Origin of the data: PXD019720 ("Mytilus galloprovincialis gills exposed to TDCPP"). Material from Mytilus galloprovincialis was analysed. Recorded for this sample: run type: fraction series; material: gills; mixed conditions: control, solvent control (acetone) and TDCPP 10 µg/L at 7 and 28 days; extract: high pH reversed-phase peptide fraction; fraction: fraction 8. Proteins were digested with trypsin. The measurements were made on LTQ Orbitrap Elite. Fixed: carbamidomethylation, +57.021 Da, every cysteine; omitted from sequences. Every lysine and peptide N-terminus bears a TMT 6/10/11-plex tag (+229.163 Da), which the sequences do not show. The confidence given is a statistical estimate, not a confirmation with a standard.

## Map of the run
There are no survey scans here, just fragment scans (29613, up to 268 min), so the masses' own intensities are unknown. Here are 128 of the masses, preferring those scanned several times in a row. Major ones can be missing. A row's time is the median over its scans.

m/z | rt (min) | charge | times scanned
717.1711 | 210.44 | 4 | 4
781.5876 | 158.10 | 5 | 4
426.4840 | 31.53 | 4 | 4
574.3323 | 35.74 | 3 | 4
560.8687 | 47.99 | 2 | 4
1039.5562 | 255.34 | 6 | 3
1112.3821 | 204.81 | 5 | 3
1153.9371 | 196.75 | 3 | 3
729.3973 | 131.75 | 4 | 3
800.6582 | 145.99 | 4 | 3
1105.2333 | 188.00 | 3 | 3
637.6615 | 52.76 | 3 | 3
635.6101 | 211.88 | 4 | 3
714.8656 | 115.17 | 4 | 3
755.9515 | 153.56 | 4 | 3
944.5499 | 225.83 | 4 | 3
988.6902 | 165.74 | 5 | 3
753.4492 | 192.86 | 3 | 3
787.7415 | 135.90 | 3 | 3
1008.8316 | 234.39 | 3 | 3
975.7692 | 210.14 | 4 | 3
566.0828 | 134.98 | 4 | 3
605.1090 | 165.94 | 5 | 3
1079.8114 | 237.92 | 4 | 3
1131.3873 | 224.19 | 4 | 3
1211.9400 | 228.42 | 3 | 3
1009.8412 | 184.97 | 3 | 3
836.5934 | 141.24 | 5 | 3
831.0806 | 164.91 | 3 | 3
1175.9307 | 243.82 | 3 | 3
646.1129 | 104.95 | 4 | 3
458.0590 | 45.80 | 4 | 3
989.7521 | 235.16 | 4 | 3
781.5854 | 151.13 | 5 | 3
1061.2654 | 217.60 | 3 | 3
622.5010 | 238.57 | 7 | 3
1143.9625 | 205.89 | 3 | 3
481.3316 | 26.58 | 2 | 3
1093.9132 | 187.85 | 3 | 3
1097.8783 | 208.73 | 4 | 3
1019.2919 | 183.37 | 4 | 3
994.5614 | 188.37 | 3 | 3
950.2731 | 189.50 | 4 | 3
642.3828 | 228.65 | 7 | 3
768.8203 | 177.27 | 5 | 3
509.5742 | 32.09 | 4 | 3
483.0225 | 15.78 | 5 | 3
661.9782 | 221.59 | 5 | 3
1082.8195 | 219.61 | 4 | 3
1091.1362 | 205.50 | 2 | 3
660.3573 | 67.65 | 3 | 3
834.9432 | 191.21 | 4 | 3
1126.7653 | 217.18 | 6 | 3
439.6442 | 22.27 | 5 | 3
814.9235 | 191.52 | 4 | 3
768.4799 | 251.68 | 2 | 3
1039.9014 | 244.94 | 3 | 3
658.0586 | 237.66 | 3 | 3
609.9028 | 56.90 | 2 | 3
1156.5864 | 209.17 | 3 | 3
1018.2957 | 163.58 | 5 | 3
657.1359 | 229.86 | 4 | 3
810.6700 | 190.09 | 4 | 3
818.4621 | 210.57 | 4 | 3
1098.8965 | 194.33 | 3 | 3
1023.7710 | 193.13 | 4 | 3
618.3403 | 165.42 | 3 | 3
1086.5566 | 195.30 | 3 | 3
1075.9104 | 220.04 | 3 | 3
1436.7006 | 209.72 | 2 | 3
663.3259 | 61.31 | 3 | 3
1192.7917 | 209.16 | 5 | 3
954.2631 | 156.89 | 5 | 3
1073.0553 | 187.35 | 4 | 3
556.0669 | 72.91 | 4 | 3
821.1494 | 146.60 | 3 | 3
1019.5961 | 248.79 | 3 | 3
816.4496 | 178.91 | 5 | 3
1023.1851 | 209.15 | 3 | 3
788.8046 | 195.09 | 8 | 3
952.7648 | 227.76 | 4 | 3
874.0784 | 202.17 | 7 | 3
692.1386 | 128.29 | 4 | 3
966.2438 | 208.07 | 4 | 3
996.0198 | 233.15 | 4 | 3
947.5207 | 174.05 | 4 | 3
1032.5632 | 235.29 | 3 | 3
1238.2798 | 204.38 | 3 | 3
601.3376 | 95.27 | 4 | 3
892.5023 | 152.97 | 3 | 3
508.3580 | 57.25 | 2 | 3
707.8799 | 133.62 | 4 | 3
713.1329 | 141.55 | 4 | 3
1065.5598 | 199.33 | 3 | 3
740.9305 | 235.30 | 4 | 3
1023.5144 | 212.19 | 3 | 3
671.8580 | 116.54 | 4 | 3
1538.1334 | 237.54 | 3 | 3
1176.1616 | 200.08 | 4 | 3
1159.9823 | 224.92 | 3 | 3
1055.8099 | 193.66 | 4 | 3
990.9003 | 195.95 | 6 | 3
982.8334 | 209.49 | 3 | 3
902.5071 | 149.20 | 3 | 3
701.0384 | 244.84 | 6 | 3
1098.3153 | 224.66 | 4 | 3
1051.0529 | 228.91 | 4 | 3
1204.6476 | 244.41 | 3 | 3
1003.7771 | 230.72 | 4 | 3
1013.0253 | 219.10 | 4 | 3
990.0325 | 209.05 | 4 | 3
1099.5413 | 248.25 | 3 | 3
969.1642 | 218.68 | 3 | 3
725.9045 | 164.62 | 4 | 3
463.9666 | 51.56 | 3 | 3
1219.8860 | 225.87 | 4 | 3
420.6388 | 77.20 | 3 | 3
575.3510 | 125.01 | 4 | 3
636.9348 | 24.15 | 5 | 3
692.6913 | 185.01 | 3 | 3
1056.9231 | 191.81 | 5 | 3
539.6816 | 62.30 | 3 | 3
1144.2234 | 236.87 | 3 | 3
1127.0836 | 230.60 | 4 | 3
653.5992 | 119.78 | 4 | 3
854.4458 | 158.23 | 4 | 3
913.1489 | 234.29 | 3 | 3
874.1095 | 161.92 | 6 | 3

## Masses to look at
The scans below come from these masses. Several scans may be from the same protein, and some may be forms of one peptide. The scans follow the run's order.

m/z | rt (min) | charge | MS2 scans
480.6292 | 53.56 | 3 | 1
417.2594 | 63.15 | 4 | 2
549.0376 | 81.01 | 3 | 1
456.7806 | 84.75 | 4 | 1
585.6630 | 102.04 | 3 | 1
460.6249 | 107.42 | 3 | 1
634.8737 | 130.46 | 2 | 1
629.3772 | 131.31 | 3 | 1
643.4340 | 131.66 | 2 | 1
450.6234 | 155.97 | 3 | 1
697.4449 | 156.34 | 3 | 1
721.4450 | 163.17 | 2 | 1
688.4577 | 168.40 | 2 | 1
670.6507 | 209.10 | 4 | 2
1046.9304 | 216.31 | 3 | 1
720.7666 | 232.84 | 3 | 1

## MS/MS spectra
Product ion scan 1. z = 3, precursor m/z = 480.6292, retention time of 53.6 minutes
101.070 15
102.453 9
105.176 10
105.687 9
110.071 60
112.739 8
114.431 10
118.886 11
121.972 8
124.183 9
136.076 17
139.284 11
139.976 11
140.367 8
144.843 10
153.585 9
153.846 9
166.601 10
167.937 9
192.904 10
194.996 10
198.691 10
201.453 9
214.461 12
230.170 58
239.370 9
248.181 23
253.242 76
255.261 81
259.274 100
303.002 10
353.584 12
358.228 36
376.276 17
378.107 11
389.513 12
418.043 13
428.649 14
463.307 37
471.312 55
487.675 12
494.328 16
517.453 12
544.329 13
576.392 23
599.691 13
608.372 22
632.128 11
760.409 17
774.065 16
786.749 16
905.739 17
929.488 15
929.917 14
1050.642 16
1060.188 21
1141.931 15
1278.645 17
Labelled peaks: 376.28 = y1 +K; 463.31 = y2 +S; 576.39 = y3 +L; 358.23 = b1 +Q; 471.31 = b2 +L; 608.37 = b3 +H; 101.07 = Q immonium; 110.07 = H immonium; 230.17 = intact tag
Ranked matches:
* QLHQQLSK	secure, 98%

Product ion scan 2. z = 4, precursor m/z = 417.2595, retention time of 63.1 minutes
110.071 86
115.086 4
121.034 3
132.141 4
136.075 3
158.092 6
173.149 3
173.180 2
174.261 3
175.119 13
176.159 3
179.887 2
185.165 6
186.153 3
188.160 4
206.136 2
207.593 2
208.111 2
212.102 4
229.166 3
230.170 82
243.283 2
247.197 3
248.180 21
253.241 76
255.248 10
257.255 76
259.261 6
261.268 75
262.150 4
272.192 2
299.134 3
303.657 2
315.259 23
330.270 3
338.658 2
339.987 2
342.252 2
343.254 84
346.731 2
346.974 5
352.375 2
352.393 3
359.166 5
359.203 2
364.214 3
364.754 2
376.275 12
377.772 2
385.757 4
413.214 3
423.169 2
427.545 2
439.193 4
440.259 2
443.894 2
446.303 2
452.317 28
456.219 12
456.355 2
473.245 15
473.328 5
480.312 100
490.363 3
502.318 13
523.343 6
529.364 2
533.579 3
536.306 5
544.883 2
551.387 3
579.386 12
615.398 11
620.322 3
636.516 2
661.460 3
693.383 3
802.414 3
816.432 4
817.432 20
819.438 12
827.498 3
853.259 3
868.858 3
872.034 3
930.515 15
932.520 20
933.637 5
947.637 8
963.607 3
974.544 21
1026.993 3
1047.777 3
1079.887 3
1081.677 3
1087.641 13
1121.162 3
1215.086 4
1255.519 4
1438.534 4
Labelled peaks: 175.12 = y1 +R; 262.15 = y2 +S; 473.25 = y4 +PN; 1087.64 = y8; 343.25 = b1 +L; 480.31 = b2 +H; 579.39 = b3 +V; 158.09 = y1-NH3; 359.17 = y3-NH3; 456.22 = y4-NH3; 315.26 = a1; 452.32 = a2; 551.39 = a3; 299.13 = internal PNS; 502.32 = internal SGK; 615.40 = internal LSGK; 110.07 = H immonium; 230.17 = intact tag
Ranked matches:
* LHVLSGKPNSR	secure, 99%

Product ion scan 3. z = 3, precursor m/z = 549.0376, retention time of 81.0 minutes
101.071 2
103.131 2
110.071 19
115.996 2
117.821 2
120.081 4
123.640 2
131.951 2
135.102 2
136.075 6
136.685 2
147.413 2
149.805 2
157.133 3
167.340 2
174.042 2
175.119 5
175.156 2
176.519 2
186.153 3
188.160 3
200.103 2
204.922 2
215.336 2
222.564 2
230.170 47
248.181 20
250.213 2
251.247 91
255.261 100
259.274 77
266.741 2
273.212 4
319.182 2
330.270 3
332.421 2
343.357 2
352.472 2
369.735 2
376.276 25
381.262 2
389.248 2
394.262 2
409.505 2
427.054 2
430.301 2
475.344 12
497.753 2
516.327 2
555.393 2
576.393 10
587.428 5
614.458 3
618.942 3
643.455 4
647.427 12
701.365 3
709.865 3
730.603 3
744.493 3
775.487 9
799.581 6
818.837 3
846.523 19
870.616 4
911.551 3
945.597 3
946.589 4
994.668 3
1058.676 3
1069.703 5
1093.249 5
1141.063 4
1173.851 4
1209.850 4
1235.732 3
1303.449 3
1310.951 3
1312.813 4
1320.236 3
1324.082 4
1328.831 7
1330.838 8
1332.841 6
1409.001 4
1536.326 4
Labelled peaks: 376.28 = y1 +K; 475.34 = y2 +V; 576.39 = y3 +T; 647.43 = y4 +A; 775.49 = y5 +Q; 846.52 = y6 +A; 945.60 = y7 +V; 1058.68 = y8 +L; 587.43 = b1 +K; 799.58 = b3 +LV; 870.62 = b4 +A; 1069.70 = b6 +QA; 101.07 = Q immonium; 230.17 = intact tag
Ranked matches:
* KLVAQATVK	favoured, 75%
* anything else	outside chance, 25%

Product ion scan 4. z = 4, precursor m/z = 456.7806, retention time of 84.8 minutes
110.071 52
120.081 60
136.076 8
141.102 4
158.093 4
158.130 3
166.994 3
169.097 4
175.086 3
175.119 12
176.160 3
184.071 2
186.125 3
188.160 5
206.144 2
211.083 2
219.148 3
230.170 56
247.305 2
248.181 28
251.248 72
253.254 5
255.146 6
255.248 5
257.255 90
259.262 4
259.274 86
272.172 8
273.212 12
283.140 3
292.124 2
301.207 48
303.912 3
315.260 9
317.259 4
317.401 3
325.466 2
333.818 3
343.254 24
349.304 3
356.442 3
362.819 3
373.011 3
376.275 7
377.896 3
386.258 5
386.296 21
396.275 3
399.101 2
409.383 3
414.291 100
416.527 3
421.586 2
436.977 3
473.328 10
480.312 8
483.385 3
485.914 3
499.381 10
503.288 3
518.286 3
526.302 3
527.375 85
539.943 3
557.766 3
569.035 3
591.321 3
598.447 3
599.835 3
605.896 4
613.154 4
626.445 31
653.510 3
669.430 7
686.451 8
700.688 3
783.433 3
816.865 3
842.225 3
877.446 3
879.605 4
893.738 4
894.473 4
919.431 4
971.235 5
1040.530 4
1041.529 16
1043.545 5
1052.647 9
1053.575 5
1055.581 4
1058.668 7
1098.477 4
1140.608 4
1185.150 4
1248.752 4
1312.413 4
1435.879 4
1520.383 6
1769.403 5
Labelled peaks: 175.12 = y1 +R; 272.17 = y2 +P; 686.45 = y4 +GK; 526.30 = y7++ +NNH; 599.84 = y8++ +F; 301.21 = b1 +A; 414.29 = b2 +I; 527.38 = b3 +L; 626.45 = b4 +V; 158.09 = y1-NH3; 255.15 = y2-NH3; 669.43 = y4-NH3; 591.32 = y8-NH3++; 273.21 = a1; 386.30 = a2; 499.38 = a3; 598.45 = a4; 110.07 = H immonium; 120.08 = F immonium; 230.17 = intact tag
Ranked matches:
* AILVFNNHGKPR	secure, 99%

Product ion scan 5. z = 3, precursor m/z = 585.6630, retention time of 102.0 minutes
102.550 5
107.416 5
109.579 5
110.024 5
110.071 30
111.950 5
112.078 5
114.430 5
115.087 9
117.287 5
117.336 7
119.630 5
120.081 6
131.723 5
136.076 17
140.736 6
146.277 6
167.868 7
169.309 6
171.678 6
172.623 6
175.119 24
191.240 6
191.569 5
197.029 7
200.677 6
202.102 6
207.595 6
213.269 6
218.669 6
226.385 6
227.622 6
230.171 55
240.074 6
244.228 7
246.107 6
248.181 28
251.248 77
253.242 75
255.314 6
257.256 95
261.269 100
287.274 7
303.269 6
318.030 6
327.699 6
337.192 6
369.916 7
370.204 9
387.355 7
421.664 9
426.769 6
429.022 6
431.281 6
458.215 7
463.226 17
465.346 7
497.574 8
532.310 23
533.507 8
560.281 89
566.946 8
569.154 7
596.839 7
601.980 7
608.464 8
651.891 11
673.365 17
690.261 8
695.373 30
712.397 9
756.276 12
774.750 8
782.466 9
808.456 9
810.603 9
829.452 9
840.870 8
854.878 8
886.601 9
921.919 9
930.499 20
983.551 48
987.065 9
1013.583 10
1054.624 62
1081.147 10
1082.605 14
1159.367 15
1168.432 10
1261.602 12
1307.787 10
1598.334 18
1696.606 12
Labelled peaks: 175.12 = y1 +R; 463.23 = y4 +SNS; 560.28 = y5 +P; 673.37 = y6 +L; 829.45 = y8 +GV; 930.50 = y9 +T; 712.40 = b3 +RYY; 983.55 = b6 +ITG; 532.31 = b2-NH3; 695.37 = b3-NH3; 808.46 = b4-NH3; 136.08 = Y immonium; 230.17 = intact tag
Ranked matches:
* RYYITGVLPSNSR	secure, 99%

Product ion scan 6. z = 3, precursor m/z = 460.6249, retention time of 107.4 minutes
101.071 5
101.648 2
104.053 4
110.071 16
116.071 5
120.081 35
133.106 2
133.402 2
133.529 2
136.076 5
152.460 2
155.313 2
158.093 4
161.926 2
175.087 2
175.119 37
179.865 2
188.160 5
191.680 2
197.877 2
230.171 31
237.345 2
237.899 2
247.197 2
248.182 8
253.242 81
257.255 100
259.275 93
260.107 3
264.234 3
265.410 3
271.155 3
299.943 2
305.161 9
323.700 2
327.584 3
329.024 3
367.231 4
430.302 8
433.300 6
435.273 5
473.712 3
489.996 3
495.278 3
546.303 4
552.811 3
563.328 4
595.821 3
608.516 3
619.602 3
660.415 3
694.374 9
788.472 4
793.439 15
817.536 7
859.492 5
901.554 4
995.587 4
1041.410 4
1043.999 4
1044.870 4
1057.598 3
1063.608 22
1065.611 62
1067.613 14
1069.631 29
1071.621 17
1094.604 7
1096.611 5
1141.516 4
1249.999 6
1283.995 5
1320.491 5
Labelled peaks: 175.12 = y1 +R; 435.27 = y3 +LF; 563.33 = y4 +Q; 694.37 = y5 +M; 793.44 = y6 +V; 817.54 = b3 +KVM; 158.09 = y1-NH3; 305.16 = y2-NH3; 546.30 = y4-NH3; 101.07 = Q immonium; 104.05 = M immonium; 120.08 = F immonium; 230.17 = intact tag
Ranked matches:
* KVMQLFR	secure, 99%

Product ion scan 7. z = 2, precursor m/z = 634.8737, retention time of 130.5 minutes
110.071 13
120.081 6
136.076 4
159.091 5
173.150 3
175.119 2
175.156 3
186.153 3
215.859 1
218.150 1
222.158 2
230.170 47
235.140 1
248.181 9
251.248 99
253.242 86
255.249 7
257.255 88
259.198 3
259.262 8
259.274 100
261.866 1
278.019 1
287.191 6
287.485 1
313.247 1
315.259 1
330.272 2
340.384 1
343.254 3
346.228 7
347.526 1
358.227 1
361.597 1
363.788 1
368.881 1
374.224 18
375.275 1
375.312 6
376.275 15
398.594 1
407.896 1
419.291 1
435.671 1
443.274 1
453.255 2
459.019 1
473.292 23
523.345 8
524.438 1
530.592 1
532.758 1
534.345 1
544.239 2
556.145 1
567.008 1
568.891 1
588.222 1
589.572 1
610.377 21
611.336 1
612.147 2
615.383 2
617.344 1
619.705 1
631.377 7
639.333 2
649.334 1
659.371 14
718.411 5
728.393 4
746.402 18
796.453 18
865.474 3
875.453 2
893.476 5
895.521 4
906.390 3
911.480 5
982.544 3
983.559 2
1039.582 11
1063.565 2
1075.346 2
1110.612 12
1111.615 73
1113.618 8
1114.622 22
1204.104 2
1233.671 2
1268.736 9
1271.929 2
Labelled peaks: 376.28 = y1 +K; 523.35 = y2 +F; 610.38 = y3 +S; 796.45 = y4 +W; 895.52 = y5 +V; 982.54 = y6 +S; 287.19 = b1 +G; 374.22 = b2 +S; 473.29 = b3 +V; 659.37 = b4 +W; 746.40 = b5 +S; 893.48 = b6 +F; 728.39 = b5-H2O; 875.45 = b6-H2O; 259.20 = a1; 346.23 = a2; 631.38 = a4; 718.41 = a5; 865.47 = a6; 1268.74 = precursor; 120.08 = F immonium; 159.09 = W immonium; 230.17 = intact tag
Ranked matches:
* GSVWSFK	secure, 99%

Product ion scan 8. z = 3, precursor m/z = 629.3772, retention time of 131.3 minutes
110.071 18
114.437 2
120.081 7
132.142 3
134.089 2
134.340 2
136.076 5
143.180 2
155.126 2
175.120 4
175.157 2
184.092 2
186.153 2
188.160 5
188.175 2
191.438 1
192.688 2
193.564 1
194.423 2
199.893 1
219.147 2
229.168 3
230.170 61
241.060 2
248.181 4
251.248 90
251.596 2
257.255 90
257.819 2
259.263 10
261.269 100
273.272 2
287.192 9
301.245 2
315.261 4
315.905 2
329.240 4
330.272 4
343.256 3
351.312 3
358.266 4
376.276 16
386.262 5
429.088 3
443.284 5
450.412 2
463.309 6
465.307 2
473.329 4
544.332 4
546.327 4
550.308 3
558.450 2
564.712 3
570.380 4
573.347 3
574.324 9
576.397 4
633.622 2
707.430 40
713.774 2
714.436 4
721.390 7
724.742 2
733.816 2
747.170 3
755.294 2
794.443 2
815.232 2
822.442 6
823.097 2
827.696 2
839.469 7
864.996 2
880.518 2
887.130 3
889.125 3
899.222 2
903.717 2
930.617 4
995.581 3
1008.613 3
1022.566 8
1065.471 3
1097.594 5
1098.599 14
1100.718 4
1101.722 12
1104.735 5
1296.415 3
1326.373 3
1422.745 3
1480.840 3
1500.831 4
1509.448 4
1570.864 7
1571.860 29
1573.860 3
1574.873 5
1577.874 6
Labelled peaks: 376.28 = y1 +K; 463.31 = y2 +S; 707.43 = y4 +PF; 287.19 = b1 +G; 386.26 = b2 +V; 443.28 = b3 +G; 574.32 = b4 +M; 721.39 = b5 +F; 822.44 = b6 +T; 358.27 = a2; 546.33 = a4; 794.44 = a6; 120.08 = F immonium; 230.17 = intact tag
Ranked matches:
* GVGMFTKPFSK	probable, 90%

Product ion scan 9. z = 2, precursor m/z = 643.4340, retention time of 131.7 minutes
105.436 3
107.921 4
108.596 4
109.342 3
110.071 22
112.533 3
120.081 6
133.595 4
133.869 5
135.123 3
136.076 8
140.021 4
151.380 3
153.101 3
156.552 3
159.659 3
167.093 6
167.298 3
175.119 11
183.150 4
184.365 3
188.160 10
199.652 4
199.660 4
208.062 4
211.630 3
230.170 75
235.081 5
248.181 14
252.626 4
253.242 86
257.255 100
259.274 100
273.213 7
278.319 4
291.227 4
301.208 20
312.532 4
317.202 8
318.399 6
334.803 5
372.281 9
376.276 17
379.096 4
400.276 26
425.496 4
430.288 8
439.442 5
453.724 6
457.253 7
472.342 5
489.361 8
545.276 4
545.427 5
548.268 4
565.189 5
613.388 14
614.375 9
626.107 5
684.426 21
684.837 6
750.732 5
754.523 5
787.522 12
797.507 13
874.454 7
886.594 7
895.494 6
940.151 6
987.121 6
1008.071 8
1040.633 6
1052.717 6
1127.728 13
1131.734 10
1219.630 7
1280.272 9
Labelled peaks: 376.28 = y1 +K; 489.36 = y2 +L; 787.52 = y5 +NAL; 886.59 = y6 +V; 301.21 = b1 +A; 400.28 = b2 +V; 613.39 = b4 +VN; 684.43 = b5 +A; 797.51 = b6 +L; 273.21 = a1; 372.28 = a2; 230.17 = intact tag
Ranked matches:
* AVVNALLK	secure, 99%

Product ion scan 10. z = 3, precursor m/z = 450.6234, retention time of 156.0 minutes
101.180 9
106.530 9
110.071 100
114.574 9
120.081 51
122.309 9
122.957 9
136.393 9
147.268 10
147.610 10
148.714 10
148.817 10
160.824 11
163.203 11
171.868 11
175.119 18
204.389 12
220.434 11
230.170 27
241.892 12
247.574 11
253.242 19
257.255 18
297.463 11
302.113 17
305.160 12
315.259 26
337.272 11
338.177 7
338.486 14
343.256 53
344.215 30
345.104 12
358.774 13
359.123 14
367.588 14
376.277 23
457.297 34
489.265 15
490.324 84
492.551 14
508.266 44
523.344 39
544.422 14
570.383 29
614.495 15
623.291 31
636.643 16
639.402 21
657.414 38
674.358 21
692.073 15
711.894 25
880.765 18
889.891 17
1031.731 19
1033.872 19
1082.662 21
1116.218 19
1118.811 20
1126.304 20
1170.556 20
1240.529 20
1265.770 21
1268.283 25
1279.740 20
Labelled peaks: 376.28 = y1 +K; 523.34 = y2 +F; 344.22 = b1 +N; 457.30 = b2 +L; 570.38 = b3 +L; 657.41 = b4 +S; 639.40 = b4-H2O; 120.08 = F immonium; 230.17 = intact tag
Ranked matches:
* NLLSVAFK	secure, 98%

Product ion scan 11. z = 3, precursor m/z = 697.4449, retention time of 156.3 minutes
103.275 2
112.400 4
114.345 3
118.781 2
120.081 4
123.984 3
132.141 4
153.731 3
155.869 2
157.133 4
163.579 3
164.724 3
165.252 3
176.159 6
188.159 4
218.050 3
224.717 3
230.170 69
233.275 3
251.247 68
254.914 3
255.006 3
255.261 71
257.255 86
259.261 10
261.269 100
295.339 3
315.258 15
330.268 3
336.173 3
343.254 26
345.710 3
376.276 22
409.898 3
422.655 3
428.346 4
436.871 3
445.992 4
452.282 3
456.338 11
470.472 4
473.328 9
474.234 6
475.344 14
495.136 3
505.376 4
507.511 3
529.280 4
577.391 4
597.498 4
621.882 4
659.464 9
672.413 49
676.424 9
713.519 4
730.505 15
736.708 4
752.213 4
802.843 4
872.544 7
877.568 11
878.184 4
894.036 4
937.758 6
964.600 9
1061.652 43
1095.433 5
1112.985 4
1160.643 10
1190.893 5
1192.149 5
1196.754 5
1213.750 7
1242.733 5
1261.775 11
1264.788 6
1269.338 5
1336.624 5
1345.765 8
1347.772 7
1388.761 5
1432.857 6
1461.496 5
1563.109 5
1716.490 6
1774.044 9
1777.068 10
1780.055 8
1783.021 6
Labelled peaks: 376.28 = y1 +K; 475.34 = y2 +V; 659.46 = y4 +AL; 730.51 = y5 +A; 877.57 = y6 +F; 964.60 = y7 +S; 1061.65 = y8 +P; 343.25 = b1 +L; 456.34 = b2 +I; 672.41 = b4 +TD; 1213.75 = b7 +KPS; 315.26 = a1; 428.35 = a2; 474.23 = internal PSFAA; 120.08 = F immonium; 230.17 = intact tag
Ranked matches:
* LITDKPSFAALVK	secure, 99%

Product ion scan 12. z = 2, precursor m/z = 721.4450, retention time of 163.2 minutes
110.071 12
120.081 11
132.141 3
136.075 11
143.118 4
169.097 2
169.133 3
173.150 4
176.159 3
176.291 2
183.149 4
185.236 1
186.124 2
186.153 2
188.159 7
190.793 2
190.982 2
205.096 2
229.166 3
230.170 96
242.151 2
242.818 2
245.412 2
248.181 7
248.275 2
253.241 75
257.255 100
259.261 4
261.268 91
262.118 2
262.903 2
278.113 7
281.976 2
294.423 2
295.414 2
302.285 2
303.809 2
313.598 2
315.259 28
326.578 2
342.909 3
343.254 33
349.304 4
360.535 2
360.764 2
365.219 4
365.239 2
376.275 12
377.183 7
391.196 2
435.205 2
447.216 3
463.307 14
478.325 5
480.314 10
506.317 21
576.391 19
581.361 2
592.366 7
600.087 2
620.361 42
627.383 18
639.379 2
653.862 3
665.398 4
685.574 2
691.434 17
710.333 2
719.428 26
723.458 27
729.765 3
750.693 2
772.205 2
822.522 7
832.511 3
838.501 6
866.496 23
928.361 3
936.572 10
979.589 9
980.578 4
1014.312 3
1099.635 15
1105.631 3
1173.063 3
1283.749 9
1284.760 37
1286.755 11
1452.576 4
Labelled peaks: 376.28 = y1 +K; 463.31 = y2 +S; 576.39 = y3 +L; 723.46 = y4 +F; 822.52 = y5 +V; 936.57 = y6 +N; 1099.64 = y7 +Y; 343.25 = b1 +I; 506.32 = b2 +Y; 620.36 = b3 +N; 719.43 = b4 +V; 866.50 = b5 +F; 979.59 = b6 +L; 315.26 = a1; 478.33 = a2; 592.37 = a3; 691.43 = a4; 838.50 = a5; 377.18 = internal YNV; 120.08 = F immonium; 136.08 = Y immonium; 230.17 = intact tag
Ranked matches:
* IYNVFLSK	secure, 99%

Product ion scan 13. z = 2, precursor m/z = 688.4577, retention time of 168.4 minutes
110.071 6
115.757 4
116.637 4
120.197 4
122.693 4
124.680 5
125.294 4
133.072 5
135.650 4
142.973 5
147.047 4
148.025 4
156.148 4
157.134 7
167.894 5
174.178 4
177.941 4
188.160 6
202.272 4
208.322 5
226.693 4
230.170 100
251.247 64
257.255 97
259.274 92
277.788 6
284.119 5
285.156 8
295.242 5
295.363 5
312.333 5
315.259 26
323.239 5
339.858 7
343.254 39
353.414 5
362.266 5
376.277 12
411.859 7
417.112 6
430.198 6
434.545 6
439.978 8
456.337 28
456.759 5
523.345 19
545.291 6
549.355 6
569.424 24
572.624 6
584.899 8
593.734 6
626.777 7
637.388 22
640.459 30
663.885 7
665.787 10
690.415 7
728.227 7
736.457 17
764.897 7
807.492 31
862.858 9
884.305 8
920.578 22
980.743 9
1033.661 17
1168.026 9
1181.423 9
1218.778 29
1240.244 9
Labelled peaks: 376.28 = y1 +K; 523.35 = y2 +F; 637.39 = y3 +N; 736.46 = y4 +V; 807.49 = y5 +A; 920.58 = y6 +I; 1033.66 = y7 +L; 343.25 = b1 +I; 456.34 = b2 +L; 569.42 = b3 +I; 640.46 = b4 +A; 315.26 = a1; 285.16 = internal AVN; 230.17 = intact tag
Ranked matches:
* ILIAVNFK	secure, 99%

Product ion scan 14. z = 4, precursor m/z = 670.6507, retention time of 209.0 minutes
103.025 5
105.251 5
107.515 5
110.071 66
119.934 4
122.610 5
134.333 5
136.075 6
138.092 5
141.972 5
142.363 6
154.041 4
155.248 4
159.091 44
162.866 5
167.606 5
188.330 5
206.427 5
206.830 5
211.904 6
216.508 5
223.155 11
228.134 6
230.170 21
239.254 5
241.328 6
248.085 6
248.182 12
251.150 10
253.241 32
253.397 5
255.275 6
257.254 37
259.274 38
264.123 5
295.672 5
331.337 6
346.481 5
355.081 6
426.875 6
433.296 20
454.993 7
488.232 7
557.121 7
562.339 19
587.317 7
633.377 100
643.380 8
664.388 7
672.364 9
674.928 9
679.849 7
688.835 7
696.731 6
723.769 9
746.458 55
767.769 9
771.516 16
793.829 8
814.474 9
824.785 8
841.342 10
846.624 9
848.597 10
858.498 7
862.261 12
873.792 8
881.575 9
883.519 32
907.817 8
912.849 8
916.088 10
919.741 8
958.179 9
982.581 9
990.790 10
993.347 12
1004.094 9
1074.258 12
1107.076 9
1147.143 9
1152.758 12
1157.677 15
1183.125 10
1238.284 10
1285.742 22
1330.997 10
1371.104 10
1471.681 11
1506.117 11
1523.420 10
Labelled peaks: 433.30 = y2 +GK; 562.34 = y3 +E; 633.38 = y4 +A; 746.46 = y5 +I; 883.52 = y6 +H; 982.58 = y7 +V; 1157.68 = b6; 1285.74 = b7 +Q; 643.38 = b7++; 110.07 = H immonium; 159.09 = W immonium; 230.17 = intact tag
Ranked matches:
* NKEEVVQWIIVHIAEGK	secure, 99%

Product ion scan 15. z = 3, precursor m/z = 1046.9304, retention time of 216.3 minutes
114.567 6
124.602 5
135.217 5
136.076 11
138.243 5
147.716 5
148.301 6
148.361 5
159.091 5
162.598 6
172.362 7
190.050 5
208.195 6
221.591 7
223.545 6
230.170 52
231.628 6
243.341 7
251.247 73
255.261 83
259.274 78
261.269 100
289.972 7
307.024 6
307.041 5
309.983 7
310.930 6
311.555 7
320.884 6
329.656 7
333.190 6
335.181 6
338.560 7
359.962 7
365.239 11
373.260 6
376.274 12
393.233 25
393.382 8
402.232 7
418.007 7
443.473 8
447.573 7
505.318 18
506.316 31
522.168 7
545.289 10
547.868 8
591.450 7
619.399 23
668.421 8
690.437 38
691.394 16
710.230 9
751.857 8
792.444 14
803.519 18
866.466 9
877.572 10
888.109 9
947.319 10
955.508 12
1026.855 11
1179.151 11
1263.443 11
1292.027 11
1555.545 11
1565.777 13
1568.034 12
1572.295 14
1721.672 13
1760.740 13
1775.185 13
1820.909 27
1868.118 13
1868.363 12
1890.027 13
Labelled peaks: 376.27 = y1 +K; 505.32 = y2 +E; 691.39 = y3 +W; 792.44 = y4 +T; 955.51 = y5 +Y; 1820.91 = y12; 393.23 = b1 +Y; 506.32 = b2 +L; 619.40 = b3 +I; 690.44 = b4 +A; 803.52 = b5 +L; 365.24 = a1; 136.08 = Y immonium; 159.09 = W immonium; 230.17 = intact tag
Ranked matches:
* YLIALTGKPDYTLLYYTWEK	secure, 99%

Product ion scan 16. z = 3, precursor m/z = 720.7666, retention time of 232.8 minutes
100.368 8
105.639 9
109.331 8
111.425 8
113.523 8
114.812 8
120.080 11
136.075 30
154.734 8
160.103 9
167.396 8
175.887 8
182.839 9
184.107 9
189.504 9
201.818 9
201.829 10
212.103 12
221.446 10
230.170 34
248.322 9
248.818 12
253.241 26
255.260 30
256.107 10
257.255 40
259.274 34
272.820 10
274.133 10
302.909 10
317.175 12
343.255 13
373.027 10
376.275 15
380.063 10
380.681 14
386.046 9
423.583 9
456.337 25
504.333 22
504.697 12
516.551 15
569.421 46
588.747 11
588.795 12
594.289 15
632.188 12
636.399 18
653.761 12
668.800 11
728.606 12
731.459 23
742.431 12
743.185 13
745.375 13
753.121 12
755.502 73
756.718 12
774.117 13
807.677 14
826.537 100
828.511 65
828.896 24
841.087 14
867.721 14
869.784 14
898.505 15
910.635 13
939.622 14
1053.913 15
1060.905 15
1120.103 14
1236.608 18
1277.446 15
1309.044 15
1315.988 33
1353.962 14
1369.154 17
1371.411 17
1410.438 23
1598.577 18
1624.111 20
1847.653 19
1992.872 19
Labelled peaks: 376.28 = y1 +K; 504.33 = y2 +Q; 731.46 = y4 +NL; 828.51 = y5 +P; 343.26 = b1 +L; 456.34 = b2 +L; 569.42 = b3 +L; 755.50 = b4 +W; 826.54 = b5 +A; 939.62 = b6 +L; 136.08 = Y immonium; 230.17 = intact tag
Ranked matches:
* LLLWALETYPNLQK	secure, 99%

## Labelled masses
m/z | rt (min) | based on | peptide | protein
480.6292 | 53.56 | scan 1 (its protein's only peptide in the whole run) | QLHQQLSK | Uncharacterized protein (A0A8B6HRB9) (rests on one peptide)
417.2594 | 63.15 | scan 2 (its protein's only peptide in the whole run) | LHVLSGKPNSR | Protein FAM183A (A0A8B6HMQ7) (rests on one peptide)
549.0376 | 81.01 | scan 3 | KLVAQATVK (uncertain) | -
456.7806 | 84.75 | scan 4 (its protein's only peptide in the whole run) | AILVFNNHGKPR | AP-3 complex subunit sigma (A0A8B6DZQ6) (rests on one peptide)
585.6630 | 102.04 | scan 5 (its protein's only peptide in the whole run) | RYYITGVLPSNSR | Uncharacterized protein (A0A8B6GZT6) (rests on one peptide)
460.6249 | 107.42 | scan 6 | KVMQLFR | Large ribosomal subunit protein uL30 (A0A8B6E6I0)
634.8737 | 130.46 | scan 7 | GSVWSFK | EML-like second beta-propeller domain-containing protein (A0A8B6GWZ7)
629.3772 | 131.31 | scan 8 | GVGMFTKPFSK | DEP domain-containing protein (A0A8B6E0F9)
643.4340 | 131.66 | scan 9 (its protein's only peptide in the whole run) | AVVNALLK | Signal recognition particle receptor subunit alpha (A0A8B6DKL4) (rests on one peptide)
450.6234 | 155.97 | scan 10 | NLLSVAFK | 14-3-3 protein epsilon (A0A8B6GKK5)
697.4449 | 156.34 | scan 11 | LITDKPSFAALVK | DEP domain-containing protein (A0A8B6E0F9)
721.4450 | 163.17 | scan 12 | IYNVFLSK | DEP domain-containing protein (A0A8B6E0F9)
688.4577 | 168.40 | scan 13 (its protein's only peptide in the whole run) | ILIAVNFK | Membrane-associated progesterone receptor component (A0A8B6CVA6) (rests on one peptide)
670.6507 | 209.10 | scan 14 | NKEEVVQWIIVHIAEGK | DEP domain-containing protein (A0A8B6E0F9)
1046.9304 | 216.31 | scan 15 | YLIALTGKPDYTLLYYTWEK | EML-like second beta-propeller domain-containing protein (A0A8B6GWZ7)
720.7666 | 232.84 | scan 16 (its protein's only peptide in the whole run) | LLLWALETYPNLQK | UBC core domain-containing protein (A0A8B6EK71) (rests on one peptide)

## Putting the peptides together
- Scans 7 and 15: 2 peptides of EML-like second beta-propeller domain-containing protein (MGAL_10B092170B, A0A8B6GWZ7). These scans cover residues 177-196 and 647-653 of its 1274 residues.
- Scans 8, 11, 12 and 14: 4 peptides of DEP domain-containing protein (MGAL_10B033962, A0A8B6E0F9). These scans cover residues 118-130, 281-288, 387-397 and 478-494 of its 521 residues.